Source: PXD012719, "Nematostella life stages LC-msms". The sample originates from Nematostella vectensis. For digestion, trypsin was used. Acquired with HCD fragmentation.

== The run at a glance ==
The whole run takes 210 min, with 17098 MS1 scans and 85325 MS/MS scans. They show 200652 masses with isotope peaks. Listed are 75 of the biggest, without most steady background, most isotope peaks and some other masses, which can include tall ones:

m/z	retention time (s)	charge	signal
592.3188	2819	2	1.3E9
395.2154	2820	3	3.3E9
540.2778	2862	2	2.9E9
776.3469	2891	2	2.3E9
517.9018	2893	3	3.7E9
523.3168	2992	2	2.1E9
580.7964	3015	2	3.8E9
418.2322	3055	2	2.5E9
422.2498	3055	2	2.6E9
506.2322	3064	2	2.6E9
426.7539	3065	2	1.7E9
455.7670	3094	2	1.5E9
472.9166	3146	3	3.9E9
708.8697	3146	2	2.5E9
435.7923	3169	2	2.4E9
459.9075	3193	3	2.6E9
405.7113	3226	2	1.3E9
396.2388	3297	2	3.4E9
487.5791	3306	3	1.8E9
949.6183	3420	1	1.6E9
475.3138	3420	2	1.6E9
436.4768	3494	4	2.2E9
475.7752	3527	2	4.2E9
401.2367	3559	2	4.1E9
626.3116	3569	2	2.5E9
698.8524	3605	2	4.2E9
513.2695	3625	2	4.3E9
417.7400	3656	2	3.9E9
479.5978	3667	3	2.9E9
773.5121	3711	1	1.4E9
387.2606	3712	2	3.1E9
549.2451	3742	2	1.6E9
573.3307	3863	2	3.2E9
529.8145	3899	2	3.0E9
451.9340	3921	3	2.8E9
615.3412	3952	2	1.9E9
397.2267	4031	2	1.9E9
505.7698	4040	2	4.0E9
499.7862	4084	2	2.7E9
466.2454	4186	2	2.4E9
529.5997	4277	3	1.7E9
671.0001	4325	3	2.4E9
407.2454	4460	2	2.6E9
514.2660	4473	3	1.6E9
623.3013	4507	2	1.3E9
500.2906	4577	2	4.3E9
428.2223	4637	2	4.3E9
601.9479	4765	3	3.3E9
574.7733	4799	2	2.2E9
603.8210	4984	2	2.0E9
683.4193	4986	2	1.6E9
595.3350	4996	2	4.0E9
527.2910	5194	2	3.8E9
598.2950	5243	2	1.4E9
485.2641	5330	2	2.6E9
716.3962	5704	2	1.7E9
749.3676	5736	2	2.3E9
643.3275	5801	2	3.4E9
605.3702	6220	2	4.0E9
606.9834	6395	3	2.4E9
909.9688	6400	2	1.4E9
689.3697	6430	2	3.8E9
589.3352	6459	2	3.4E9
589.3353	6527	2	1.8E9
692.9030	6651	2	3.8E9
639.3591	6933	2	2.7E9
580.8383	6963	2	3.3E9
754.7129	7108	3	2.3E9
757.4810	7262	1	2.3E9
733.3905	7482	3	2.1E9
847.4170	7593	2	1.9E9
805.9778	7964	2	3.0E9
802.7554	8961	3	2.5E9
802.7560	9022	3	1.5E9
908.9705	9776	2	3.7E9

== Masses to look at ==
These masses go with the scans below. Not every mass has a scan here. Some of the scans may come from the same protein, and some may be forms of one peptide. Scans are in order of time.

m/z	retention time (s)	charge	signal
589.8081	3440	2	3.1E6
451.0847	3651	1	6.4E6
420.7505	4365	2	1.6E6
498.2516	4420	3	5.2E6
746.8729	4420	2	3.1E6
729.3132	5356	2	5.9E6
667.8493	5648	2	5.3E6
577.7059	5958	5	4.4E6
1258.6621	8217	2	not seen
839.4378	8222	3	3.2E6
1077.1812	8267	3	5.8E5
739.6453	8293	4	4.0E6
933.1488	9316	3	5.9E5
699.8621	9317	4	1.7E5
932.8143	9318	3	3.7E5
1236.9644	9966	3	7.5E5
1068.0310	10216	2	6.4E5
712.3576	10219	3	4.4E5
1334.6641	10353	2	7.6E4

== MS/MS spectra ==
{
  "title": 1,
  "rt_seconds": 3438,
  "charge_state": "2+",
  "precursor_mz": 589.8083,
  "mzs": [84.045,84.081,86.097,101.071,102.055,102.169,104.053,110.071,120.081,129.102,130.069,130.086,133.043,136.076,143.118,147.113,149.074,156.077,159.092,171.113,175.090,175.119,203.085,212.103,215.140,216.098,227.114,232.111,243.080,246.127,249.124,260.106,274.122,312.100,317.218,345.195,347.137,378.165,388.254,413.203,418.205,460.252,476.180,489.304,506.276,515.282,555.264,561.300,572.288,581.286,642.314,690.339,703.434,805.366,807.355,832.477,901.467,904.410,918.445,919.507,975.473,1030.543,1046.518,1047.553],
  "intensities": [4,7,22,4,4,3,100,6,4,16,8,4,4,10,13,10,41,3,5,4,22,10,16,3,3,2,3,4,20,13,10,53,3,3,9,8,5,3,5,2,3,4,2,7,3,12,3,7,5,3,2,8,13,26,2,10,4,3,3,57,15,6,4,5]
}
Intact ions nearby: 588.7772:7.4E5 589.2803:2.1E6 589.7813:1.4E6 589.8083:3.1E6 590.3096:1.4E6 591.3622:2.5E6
Peak labels: 84.05 -> imm(E-H2O); 84.08 -> imm(K-NH3); 86.10 -> imm(L/I); 101.07 -> imm(Q); 102.06 -> imm(E); 104.05 -> imm(M); 129.10 -> y1-H2O; 130.09 -> y1-NH3; 143.12 -> internal-GL-CO; 147.11 -> y1; 171.11 -> internal-GL; 215.14 -> internal-IT; 216.10 -> internal-QS; 232.11 -> a2; 243.08 -> b2-NH3; 260.11 -> b2; 317.22 -> y3; 347.14 -> b3; 388.25 -> y4; 460.25 -> y9++; 476.18 -> b4; 489.30 -> y5; 515.28 -> y10-H2O++; 703.43 -> y7; 832.48 -> y8; 919.51 -> y9; 1030.54 -> y10-NH3
Ranking:
- MQSEITTAGLK (prob. 0.99)
From: Transcobalamin-like C-terminal domain-containing protein (NEMVEDRAFT_v1g241193, A7RWL1)

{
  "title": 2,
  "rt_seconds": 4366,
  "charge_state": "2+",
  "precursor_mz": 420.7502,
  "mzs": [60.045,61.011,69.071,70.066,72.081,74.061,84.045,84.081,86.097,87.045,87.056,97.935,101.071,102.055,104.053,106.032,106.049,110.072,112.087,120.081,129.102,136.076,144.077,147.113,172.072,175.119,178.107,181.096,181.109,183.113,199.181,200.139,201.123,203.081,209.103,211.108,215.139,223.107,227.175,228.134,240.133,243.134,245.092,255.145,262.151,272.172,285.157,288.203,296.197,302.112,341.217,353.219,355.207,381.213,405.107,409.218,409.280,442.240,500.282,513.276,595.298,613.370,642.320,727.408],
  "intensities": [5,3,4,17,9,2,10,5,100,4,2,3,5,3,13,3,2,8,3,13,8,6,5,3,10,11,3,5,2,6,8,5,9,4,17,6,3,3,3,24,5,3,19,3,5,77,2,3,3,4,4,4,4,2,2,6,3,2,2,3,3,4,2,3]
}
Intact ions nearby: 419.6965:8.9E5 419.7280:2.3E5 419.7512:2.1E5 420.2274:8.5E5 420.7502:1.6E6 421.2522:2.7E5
Peak labels: 70.07 -> imm(P); 86.10 -> imm(L/I); 87.06 -> imm(N); 112.09 -> imm(R-NH3); 175.12 -> y1; 199.18 -> internal-LL-CO; 200.14 -> a2; 211.11 -> b2-NH3; 227.18 -> internal-LL; 228.13 -> b2; 255.15 -> y2-NH3; 272.17 -> y2; 341.22 -> b3; 355.21 -> y6-H2O++; 500.28 -> y4; 613.37 -> y5; 727.41 -> y6
Ranking:
- INLLDPR (prob. 0.99)
From: Splicing factor 3A subunit 1 (NEMVEDRAFT_v1g233857, A7RES3)

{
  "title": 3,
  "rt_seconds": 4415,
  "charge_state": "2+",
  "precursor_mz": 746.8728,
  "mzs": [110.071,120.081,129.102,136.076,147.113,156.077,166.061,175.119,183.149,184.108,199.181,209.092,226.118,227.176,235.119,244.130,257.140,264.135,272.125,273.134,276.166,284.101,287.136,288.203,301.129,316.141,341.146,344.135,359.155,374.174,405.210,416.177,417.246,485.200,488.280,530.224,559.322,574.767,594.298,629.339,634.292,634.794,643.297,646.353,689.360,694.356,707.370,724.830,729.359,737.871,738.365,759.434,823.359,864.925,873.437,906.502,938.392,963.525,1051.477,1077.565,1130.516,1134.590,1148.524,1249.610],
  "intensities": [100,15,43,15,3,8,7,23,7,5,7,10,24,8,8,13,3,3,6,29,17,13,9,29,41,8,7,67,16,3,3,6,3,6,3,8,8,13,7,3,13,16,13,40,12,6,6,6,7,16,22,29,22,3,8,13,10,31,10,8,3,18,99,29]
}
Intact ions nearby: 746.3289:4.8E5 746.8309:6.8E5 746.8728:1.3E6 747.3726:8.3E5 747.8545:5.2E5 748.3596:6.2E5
Peak labels: 120.08 -> imm(F); 175.12 -> y1; 226.12 -> b2-H2O; 244.13 -> b2; 272.13 -> internal-AAE; 288.20 -> y2; 341.15 -> b3-H2O; 359.16 -> b3; 405.21 -> internal-GFIS; 416.18 -> b4; 417.25 -> y3; 488.28 -> y4; 530.22 -> b5; 559.32 -> y5; 646.35 -> y6; 689.36 -> y13++; 737.87 -> parent-H2O++; 738.37 -> parent-NH3++; 759.43 -> y7; 906.50 -> y8; 963.53 -> y9; 1077.57 -> y10; 1134.59 -> y11; 1249.61 -> y12
Ranking:
- DKDGNGFISAAELR (prob. 0.99)
From: EF-hand domain-containing protein (NEMVEDRAFT_v1g239788, A7RPI8)

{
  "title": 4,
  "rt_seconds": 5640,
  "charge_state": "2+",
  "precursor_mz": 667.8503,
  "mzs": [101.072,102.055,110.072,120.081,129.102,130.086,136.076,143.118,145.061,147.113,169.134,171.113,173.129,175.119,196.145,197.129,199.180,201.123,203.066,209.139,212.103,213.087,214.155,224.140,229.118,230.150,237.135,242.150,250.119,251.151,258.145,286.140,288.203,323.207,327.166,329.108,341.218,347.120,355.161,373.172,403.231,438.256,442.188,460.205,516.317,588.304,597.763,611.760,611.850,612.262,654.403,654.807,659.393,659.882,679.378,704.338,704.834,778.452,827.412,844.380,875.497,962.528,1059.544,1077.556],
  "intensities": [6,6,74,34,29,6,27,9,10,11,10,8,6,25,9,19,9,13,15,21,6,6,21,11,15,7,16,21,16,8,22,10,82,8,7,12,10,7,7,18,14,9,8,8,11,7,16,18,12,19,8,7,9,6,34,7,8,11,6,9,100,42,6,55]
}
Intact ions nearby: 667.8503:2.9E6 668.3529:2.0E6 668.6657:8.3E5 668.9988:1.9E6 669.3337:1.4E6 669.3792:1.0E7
Peak labels: 136.08 -> imm(Y); 143.12 -> internal-GI-CO; 145.06 -> b2; 169.13 -> internal-PV-CO; 171.11 -> internal-GI; 175.12 -> y1; 197.13 -> internal-PV; 201.12 -> internal-ID-CO; 203.07 -> internal-DS; 229.12 -> internal-ID; 230.15 -> a3; 258.15 -> b3; 286.14 -> internal-GID; 288.20 -> y2; 355.16 -> b4-H2O; 373.17 -> b4; 403.23 -> y3; 438.26 -> y7++; 442.19 -> b5-H2O; 460.21 -> b5; 516.32 -> y4; 588.30 -> internal-PVYID; 679.38 -> y5; 778.45 -> y6; 875.50 -> y7; 962.53 -> y8; 1059.54 -> y9-H2O; 1077.56 -> y9
Ranking:
- SGIDSPVYIDLR (prob. 0.99)
From: Uridine 5'-monophosphate synthase (NEMVEDRAFT_v1g81583, A7RH78)

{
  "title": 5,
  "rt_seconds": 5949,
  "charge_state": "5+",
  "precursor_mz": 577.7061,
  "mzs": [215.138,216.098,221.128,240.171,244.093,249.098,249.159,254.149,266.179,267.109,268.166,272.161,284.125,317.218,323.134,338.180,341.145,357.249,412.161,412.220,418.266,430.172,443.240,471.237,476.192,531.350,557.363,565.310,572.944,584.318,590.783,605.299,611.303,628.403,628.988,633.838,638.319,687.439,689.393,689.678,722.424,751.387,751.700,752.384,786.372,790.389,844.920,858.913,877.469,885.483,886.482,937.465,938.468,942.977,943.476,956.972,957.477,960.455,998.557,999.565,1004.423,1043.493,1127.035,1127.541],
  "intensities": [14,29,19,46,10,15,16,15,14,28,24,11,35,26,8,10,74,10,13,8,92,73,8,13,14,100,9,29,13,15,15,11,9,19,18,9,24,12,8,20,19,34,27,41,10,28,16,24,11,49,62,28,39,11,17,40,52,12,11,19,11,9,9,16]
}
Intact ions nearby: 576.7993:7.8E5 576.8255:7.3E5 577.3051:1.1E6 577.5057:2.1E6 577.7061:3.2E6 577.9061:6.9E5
Peak labels: 244.09 -> internal-GEG; 254.15 -> internal-VPG; 266.18 -> y5++; 272.16 -> internal-ITG; 284.13 -> internal-PGE; 317.22 -> y3; 338.18 -> internal-HIS; 341.15 -> internal-PGEG; 418.27 -> y4; 443.24 -> a4; 471.24 -> b4; 531.35 -> y5; 572.94 -> b15+++; 584.32 -> b5; 590.78 -> b10++; 605.30 -> b16+++; 638.32 -> b17+++; 687.44 -> y7; 689.68 -> b19+++; 751.70 -> b21+++; 786.37 -> b7; 790.39 -> b14++; 858.91 -> b15++; 956.97 -> b17++; 957.48 -> b17++ M+1; 1043.49 -> b9; 1127.04 -> b21++; 1127.54 -> b21++ M+1
Ranking:
- GIYHISDWAHITNAHPVPGEGVITGLK as its M+2 isotope (prob. 0.99)
From: Uridine 5'-monophosphate synthase (NEMVEDRAFT_v1g81583, A7RH78)

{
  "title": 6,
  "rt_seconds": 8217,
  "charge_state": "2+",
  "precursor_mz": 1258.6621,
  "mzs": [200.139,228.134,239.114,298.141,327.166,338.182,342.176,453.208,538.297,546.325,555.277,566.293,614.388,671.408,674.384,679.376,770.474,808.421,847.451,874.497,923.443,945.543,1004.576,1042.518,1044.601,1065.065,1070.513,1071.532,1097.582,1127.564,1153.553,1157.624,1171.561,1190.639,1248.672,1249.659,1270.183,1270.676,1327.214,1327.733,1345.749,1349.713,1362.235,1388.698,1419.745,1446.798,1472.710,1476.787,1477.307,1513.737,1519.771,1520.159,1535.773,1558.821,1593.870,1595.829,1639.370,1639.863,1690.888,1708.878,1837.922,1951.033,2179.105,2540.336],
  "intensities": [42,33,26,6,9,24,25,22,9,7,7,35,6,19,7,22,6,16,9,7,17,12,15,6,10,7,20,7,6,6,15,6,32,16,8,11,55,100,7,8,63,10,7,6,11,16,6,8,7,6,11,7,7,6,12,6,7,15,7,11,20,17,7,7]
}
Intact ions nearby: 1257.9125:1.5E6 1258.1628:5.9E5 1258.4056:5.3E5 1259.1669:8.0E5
Peak labels: 200.14 -> internal-NL-CO; 228.13 -> internal-NL; 239.11 -> b2; 338.18 -> b3; 453.21 -> b4; 538.30 -> a5; 546.33 -> y5; 566.29 -> b5; 674.38 -> y6; 679.38 -> b6; 808.42 -> b7; 874.50 -> y8; 923.44 -> b8; 945.54 -> y9; 1042.52 -> a9; 1044.60 -> y10; 1070.51 -> b9; 1153.55 -> b10-H2O; 1171.56 -> b10; 1249.66 -> parent-H2O++; 1327.73 -> y13-H2O; 1345.75 -> y13; 1446.80 -> y14; 1472.71 -> b13; 1593.87 -> y15; 1690.89 -> y16-H2O; 1708.88 -> y16; 1837.92 -> y17; 1951.03 -> y18; 2179.11 -> y20
Ranking:
- THVDIIEDFTPGFVASLQNLATK (prob. 0.90)
From: Uridine 5'-monophosphate synthase (NEMVEDRAFT_v1g81583, A7RH78)

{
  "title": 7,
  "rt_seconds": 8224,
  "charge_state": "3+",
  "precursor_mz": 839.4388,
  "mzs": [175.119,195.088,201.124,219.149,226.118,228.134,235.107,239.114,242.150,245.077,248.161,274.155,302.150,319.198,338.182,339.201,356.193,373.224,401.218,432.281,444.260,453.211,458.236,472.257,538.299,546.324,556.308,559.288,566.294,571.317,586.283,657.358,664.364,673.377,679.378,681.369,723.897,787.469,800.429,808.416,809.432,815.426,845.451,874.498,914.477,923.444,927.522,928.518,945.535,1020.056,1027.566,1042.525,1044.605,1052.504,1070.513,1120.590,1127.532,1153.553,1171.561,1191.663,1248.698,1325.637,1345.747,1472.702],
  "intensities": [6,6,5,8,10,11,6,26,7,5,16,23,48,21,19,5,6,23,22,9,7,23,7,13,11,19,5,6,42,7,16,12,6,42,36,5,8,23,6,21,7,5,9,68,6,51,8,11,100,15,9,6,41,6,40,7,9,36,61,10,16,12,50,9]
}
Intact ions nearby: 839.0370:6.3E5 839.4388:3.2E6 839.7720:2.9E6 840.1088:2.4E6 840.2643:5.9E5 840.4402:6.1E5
Same neutral mass as scan 6, at another charge and at about the same time. The peaks in common include that scan's b9, b10, b13, y5, y8, y9, y10 and y13.
Peak labels: 201.12 -> internal-SL; 228.13 -> internal-NL; 239.11 -> b2; 242.15 -> internal-LQ; 245.08 -> internal-ED; 248.16 -> y2; 302.15 -> internal-PGF; 319.20 -> y3; 338.18 -> b3; 356.19 -> internal-LQN; 401.22 -> internal-PGFV; 432.28 -> y4; 453.21 -> b4; 472.26 -> internal-PGFVA; 538.30 -> a5; 546.32 -> y5; 559.29 -> internal-PGFVAS; 566.29 -> b5; 586.28 -> b10++; 657.36 -> y6-NH3; 664.36 -> y13-H2O++; 673.38 -> y13++; 679.38 -> b6; 723.90 -> y14++; 787.47 -> y7; 808.42 -> b7; 874.50 -> y8; 923.44 -> b8; 927.52 -> y9-H2O; 928.52 -> y9-NH3; 945.54 -> y9; 1042.53 -> a9; 1044.61 -> y10; 1052.50 -> b9-H2O; 1070.51 -> b9; 1153.55 -> b10-H2O; 1171.56 -> b10; 1191.66 -> y11; 1248.70 -> y12; 1325.64 -> b12; 1345.75 -> y13; 1472.70 -> b13
Ranking:
- THVDIIEDFTPGFVASLQNLATK (prob. 0.99)
From: Uridine 5'-monophosphate synthase (NEMVEDRAFT_v1g81583, A7RH78)

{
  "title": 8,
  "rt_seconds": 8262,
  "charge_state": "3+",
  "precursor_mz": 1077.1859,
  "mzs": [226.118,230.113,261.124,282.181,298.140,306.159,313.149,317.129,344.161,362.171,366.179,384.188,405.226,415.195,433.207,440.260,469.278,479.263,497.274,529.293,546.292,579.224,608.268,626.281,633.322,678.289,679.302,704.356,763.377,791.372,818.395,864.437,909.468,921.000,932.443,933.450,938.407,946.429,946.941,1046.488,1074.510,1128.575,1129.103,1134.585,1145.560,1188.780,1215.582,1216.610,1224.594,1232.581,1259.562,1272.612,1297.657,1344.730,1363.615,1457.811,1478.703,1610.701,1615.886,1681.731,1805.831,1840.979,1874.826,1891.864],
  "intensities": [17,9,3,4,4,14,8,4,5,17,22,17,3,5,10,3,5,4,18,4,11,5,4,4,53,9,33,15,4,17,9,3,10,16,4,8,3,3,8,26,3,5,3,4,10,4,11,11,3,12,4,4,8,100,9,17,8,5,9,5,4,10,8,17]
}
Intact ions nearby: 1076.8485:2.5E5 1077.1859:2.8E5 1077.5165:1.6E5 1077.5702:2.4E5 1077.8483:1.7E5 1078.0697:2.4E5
Peak labels: 282.18 -> internal-ALP; 306.16 -> y2; 317.13 -> internal-C[Carbamidomethyl]GV; 344.16 -> b3-H2O; 362.17 -> b3; 405.23 -> y3; 415.20 -> internal-SVNN; 433.21 -> internal-PYTA; 546.29 -> internal-PYTAL; 633.32 -> y5; 704.36 -> y6; 763.38 -> a7; 791.37 -> b7; 818.40 -> y7; 932.44 -> y8; 933.45 -> y8 M+1; 946.43 -> y17++; 1046.49 -> y9; 1145.56 -> y10; 1215.58 -> y11-NH3; 1232.58 -> y11; 1363.62 -> y12; 1610.70 -> y14; 1681.73 -> y15; 1874.83 -> y17-NH3; 1891.86 -> y17
Ranking:
- FDVIC[Carbamidomethyl]GVPYTALPIASC[Carbamidomethyl]MSVNNNAPMVMR as its M+2 isotope (prob. 0.99)
From: Uridine 5'-monophosphate synthase (NEMVEDRAFT_v1g81583, A7RH78)

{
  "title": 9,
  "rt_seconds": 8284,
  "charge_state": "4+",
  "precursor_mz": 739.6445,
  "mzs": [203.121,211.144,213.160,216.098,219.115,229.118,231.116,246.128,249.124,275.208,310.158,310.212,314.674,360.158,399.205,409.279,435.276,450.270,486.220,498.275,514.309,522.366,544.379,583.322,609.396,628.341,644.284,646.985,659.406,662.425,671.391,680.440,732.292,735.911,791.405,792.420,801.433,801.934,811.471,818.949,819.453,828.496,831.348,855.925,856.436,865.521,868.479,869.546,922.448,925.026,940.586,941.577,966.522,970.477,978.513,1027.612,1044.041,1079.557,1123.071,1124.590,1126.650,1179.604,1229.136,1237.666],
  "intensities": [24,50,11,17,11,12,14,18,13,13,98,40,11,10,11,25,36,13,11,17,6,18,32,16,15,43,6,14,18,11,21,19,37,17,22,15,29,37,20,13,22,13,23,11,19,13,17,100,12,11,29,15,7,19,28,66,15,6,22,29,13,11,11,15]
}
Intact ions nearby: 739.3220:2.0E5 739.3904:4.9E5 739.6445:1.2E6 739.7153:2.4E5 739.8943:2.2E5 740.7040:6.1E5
Peak labels: 275.21 -> y2; 732.29 -> b8; 818.95 -> y16++; 819.45 -> y16++ M+1; 831.35 -> b9; 868.48 -> y17++; 925.03 -> y18++; 966.52 -> y9; 1124.59 -> y11; 1237.67 -> y12
Ranking:
- RDGSSGDGVTTALVSQALLSAESIAGSFKK as its M+3 isotope (prob. 0.90)
From: Transcobalamin-like C-terminal domain-containing protein (NEMVEDRAFT_v1g241193, A7RWL1)

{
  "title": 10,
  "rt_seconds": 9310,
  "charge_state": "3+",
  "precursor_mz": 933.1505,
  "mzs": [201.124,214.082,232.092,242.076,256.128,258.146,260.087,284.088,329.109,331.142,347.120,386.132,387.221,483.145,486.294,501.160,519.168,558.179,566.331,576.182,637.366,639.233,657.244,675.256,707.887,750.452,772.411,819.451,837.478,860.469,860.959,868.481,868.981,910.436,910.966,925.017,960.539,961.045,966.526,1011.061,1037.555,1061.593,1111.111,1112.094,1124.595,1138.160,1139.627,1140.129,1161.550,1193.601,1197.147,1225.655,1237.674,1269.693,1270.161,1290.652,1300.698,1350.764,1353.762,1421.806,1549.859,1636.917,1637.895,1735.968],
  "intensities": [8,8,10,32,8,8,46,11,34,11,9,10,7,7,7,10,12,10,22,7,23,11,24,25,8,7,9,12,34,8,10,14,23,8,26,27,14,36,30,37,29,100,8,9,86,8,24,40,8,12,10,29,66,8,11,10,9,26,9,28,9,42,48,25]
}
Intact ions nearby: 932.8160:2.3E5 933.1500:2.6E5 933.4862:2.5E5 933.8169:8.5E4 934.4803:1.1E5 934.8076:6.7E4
Peak labels: 201.12 -> internal-VT; 232.09 -> a3; 242.08 -> b3-H2O; 258.15 -> internal-GVT; 260.09 -> b3; 329.11 -> b4-H2O; 347.12 -> b4; 386.13 -> b5-H2O; 387.22 -> internal-TTAL; 501.16 -> b6-H2O; 519.17 -> b6; 558.18 -> b7-H2O; 566.33 -> y5; 576.18 -> b7; 637.37 -> y6; 657.24 -> b8-H2O; 675.26 -> b8; 750.45 -> y7; 837.48 -> y8; 868.48 -> y17++; 868.98 -> y17++ M+1; 925.02 -> y18++; 960.54 -> y19++; 961.05 -> y19++ M+1; 966.53 -> y9; 1011.06 -> y20++; 1037.56 -> y10; 1061.59 -> y21++; 1111.11 -> y22++; 1124.60 -> y11; 1139.63 -> y23++; 1140.13 -> y23++ M+1; 1197.15 -> y24++; 1225.66 -> y25++; 1237.67 -> y12; 1350.76 -> y13; 1421.81 -> y14; 1549.86 -> y15; 1636.92 -> y16; 1735.97 -> y17
Ranking:
- DGSSGDGVTTALVSQALLSAESIAGSFKK as its M+1 isotope (prob. 0.99)
From: Transcobalamin-like C-terminal domain-containing protein (NEMVEDRAFT_v1g241193, A7RWL1)

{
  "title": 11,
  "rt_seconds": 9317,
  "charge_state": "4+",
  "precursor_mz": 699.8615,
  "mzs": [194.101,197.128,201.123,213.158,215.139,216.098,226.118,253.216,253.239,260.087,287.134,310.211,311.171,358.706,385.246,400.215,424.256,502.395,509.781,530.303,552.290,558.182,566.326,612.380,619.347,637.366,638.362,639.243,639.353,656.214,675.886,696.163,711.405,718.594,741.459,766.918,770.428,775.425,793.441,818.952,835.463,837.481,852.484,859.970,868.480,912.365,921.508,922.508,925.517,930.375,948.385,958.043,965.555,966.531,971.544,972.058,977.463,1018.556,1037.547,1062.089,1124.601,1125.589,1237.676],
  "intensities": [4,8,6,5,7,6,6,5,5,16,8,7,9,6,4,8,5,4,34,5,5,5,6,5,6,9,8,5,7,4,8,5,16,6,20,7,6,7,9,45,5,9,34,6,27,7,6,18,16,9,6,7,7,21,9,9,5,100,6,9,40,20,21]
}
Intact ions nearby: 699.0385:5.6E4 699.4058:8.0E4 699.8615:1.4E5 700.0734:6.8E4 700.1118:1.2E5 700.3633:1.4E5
Peak labels: 216.10 -> internal-AGS; 260.09 -> b3; 287.13 -> internal-SQA; 385.25 -> internal-TALV; 400.22 -> internal-SQAL; 558.18 -> b7-H2O; 566.33 -> y5; 619.35 -> y12++; 637.37 -> y6; 675.89 -> y13++; 711.41 -> y14++; 766.92 -> y15-NH3++; 775.43 -> y15++; 818.95 -> y16++; 837.48 -> y8; 859.97 -> y17-NH3++; 868.48 -> y17++; 930.38 -> b11-H2O; 948.39 -> b11; 966.53 -> y9; 1037.55 -> y10; 1124.60 -> y11; 1237.68 -> y12
Ranking:
- DGSSGDGVTTALVSQALLSAESIAGSFKK (prob. 0.99)
From: Transcobalamin-like C-terminal domain-containing protein (NEMVEDRAFT_v1g241193, A7RWL1)

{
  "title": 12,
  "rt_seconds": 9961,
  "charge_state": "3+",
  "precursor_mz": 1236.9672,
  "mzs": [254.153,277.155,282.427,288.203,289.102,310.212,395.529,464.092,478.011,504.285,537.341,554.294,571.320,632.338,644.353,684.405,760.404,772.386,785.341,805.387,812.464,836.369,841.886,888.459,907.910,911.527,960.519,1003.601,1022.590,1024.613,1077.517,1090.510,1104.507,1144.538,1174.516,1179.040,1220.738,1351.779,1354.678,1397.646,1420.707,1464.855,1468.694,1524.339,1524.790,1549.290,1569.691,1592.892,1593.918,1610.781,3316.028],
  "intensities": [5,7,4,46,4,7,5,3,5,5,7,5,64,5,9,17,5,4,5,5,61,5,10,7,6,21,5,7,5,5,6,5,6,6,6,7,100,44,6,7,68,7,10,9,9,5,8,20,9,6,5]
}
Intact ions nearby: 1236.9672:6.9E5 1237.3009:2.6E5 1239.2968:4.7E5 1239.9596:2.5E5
Peak labels: 277.16 -> b2; 288.20 -> y2; 310.21 -> internal-PVL; 504.29 -> b4; 537.34 -> internal-PVLVGA; 554.29 -> y5-NH3; 571.32 -> y5; 632.34 -> b5; 684.41 -> y6; 760.40 -> b6; 812.46 -> y8; 888.46 -> b7; 911.53 -> y9; 1024.61 -> y10; 1090.51 -> b9; 1220.74 -> y12; 1351.78 -> y13; 1397.65 -> b12; 1464.86 -> y14; 1569.69 -> b14; 1592.89 -> y15
Ranking:
- YLVQQQQSDGSYGDLMSTIQIMPVLVGAIPADLR as its M+2 isotope (prob. 0.90)
- YLVQQQQSDGSYGDLMSTIQ[Deamidated]IMPVLVGAIPADLR as its M+1 isotope (prob. 0.10)
Either deamidation, or the instrument picked a heavier isotope.
From: Transcobalamin-like C-terminal domain-containing protein (NEMVEDRAFT_v1g241193, A7RWL1)

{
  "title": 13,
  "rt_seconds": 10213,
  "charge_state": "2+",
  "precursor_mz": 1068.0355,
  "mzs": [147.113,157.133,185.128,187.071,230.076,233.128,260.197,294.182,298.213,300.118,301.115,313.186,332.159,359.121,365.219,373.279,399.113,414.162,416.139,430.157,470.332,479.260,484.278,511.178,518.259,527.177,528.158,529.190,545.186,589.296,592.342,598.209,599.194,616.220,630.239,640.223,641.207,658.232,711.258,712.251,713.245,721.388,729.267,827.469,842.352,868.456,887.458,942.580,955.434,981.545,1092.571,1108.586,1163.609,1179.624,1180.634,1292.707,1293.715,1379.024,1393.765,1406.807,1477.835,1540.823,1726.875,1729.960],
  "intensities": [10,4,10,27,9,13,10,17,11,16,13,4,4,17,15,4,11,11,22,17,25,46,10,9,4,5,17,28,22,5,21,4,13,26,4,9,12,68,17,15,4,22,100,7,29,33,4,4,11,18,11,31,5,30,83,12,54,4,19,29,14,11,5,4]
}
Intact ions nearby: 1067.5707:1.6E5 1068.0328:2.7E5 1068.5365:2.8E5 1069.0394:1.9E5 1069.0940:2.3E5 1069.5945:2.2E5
Peak labels: 147.11 -> y1; 157.13 -> internal-AL-CO; 185.13 -> internal-AL; 187.07 -> internal-GE; 230.08 -> internal-ND; 294.18 -> y2; 298.21 -> internal-ALI; 300.12 -> b3; 301.12 -> internal-GEN; 313.19 -> internal-IAQ; 359.12 -> internal-END; 365.22 -> y3; 414.16 -> b4; 416.14 -> internal-GEND; 430.16 -> internal-NDEA; 479.26 -> y4; 511.18 -> b5-H2O; 518.26 -> internal-QLFE; 529.19 -> b5; 592.34 -> y5; 630.24 -> a6; 640.22 -> b6-H2O; 641.21 -> b6-NH3; 658.23 -> b6; 711.26 -> b7-H2O; 712.25 -> b7-NH3; 721.39 -> y6; 729.27 -> b7; 842.35 -> b8; 868.46 -> y7; 955.43 -> b9; 981.55 -> y8; 1092.57 -> y9-NH3; 1163.61 -> y10-NH3; 1180.63 -> y10; 1293.72 -> y11; 1406.81 -> y12; 1477.84 -> y13
Ranking:
- [Acetyl]-AGENDEALIAQLFEINAFK (prob. 0.99)
From: Uridine 5'-monophosphate synthase (NEMVEDRAFT_v1g81583, A7RH78)

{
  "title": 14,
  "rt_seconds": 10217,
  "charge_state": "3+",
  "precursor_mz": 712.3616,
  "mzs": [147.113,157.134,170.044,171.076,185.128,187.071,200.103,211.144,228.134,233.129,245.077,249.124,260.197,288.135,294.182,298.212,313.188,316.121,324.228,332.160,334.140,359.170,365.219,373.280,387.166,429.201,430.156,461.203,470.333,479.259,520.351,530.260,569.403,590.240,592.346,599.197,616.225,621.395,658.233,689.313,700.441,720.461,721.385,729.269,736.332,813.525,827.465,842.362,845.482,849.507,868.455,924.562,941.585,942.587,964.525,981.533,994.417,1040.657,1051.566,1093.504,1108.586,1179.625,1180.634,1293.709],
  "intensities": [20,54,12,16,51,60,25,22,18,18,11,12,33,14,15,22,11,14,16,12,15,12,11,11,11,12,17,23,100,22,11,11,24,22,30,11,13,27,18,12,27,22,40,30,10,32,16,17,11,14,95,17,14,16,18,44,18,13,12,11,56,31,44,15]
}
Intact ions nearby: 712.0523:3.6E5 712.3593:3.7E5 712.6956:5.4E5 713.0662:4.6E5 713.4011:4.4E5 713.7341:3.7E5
Same neutral mass as scan 13, in a different charge state and at about the same time. The peaks in common include that scan's y3, y4, y5, y6, y7, y8, y10 and y11.
Peak labels: 147.11 -> y1; 171.08 -> b2; 294.18 -> y2; 313.19 -> internal-IAQ; 365.22 -> y3; 429.20 -> internal-DEAL; 430.16 -> internal-NDEA; 479.26 -> y4; 592.35 -> y5; 658.23 -> b6; 721.39 -> y6; 729.27 -> b7; 842.36 -> b8; 868.46 -> y7; 964.53 -> y8-NH3; 981.53 -> y8; 1180.63 -> y10; 1293.71 -> y11
Ranking:
- [Acetyl]-AGENDEALIAQLFEINAFK (prob. 0.99)
From: Uridine 5'-monophosphate synthase (NEMVEDRAFT_v1g81583, A7RH78)
Likely co-fragmented peptide: AILLDAFTIAGSDEVTFILK [z=3] - 185.13 -> b2; 260.20 -> y2; 298.21 -> b3; 373.28 -> y3; 520.35 -> y4; 621.40 -> y5; 720.46 -> y6; 845.48 -> b8; 849.51 -> y7; 1051.57 -> y9; 1108.59 -> y10; 1179.63 -> y11

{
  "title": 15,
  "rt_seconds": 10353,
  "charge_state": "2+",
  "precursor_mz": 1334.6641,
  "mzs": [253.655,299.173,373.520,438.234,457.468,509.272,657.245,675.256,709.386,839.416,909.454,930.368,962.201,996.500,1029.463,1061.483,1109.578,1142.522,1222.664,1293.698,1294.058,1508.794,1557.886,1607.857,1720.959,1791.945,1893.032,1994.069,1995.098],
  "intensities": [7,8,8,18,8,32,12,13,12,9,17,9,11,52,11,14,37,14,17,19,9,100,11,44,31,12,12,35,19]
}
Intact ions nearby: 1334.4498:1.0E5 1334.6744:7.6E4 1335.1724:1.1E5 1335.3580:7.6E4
Relative to scan 11, the neutral mass is about 128.10 Da lighter. Moved by the same mass: scan 11's y5 to 438.23 (y4 here), y6 to 509.27 (y5 here), y8 to 709.39 (y7 here), y10 to 909.45 (y9 here), y11 to 996.50 (y10 here).
Peak labels: 438.23 -> y4; 509.27 -> y5; 657.25 -> b8-H2O; 675.26 -> b8; 709.39 -> y7; 909.45 -> y9; 930.37 -> b11-H2O; 996.50 -> y10; 1061.48 -> b12; 1109.58 -> y11; 1142.52 -> b13-H2O; 1222.66 -> y12; 1293.70 -> y13; 1508.79 -> y15; 1607.86 -> y16; 1720.96 -> y17; 1893.03 -> y19; 1994.07 -> y20
Ranking:
- DGSSGDGVTTALVSQALLSAESIAGSFK (prob. 0.90)
From: Transcobalamin-like C-terminal domain-containing protein (NEMVEDRAFT_v1g241193, A7RWL1)

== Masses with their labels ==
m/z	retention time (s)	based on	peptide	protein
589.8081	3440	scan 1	MQSEITTAGLK	Transcobalamin-like C-terminal domain-containing protein (A7RWL1)
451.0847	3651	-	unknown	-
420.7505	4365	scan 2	INLLDPR	Splicing factor 3A subunit 1 (A7RES3)
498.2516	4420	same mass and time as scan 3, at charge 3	DKDGNGFISAAELR	EF-hand domain-containing protein (A7RPI8)
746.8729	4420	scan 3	DKDGNGFISAAELR	EF-hand domain-containing protein (A7RPI8)
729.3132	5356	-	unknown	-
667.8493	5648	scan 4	SGIDSPVYIDLR	Uridine 5'-monophosphate synthase (A7RH78)
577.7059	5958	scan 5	GIYHISDWAHITNAHPVPGEGVITGLK as its M+2 isotope	Uridine 5'-monophosphate synthase (A7RH78)
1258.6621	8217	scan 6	THVDIIEDFTPGFVASLQNLATK	Uridine 5'-monophosphate synthase (A7RH78)
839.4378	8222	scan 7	THVDIIEDFTPGFVASLQNLATK	Uridine 5'-monophosphate synthase (A7RH78)
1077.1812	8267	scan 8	FDVIC[Carbamidomethyl]GVPYTALPIASC[Carbamidomethyl]MSVNNNAPMVMR as its M+2 isotope	Uridine 5'-monophosphate synthase (A7RH78)
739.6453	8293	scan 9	RDGSSGDGVTTALVSQALLSAESIAGSFKK as its M+3 isotope	Transcobalamin-like C-terminal domain-containing protein (A7RWL1)
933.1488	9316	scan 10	DGSSGDGVTTALVSQALLSAESIAGSFKK as its M+1 isotope	Transcobalamin-like C-terminal domain-containing protein (A7RWL1)
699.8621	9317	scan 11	DGSSGDGVTTALVSQALLSAESIAGSFKK	Transcobalamin-like C-terminal domain-containing protein (A7RWL1)
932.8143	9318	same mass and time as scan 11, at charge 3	DGSSGDGVTTALVSQALLSAESIAGSFKK	Transcobalamin-like C-terminal domain-containing protein (A7RWL1)
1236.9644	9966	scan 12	YLVQQQQSDGSYGDLMSTIQIMPVLVGAIPADLR as its M+2 isotope	Transcobalamin-like C-terminal domain-containing protein (A7RWL1)
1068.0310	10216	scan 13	[Acetyl]-AGENDEALIAQLFEINAFK	Uridine 5'-monophosphate synthase (A7RH78)
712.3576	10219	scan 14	[Acetyl]-AGENDEALIAQLFEINAFK	Uridine 5'-monophosphate synthase (A7RH78)
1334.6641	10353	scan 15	DGSSGDGVTTALVSQALLSAESIAGSFK	Transcobalamin-like C-terminal domain-containing protein (A7RWL1)

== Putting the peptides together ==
- Scans 1, 9, 10, 11, 12 and 15: 5 peptides of Transcobalamin-like C-terminal domain-containing protein (NEMVEDRAFT_v1g241193, A7RWL1). These scans cover residues 85-95, 232-261 and 270-303 of its 427 residues.
- Scans 4, 5, 6, 7, 8, 13 and 14: 5 peptides of Uridine 5'-monophosphate synthase (NEMVEDRAFT_v1g81583, A7RH78). These scans cover residues 2-20, 28-39, 66-94, 276-298 and 323-349 of its 474 residues.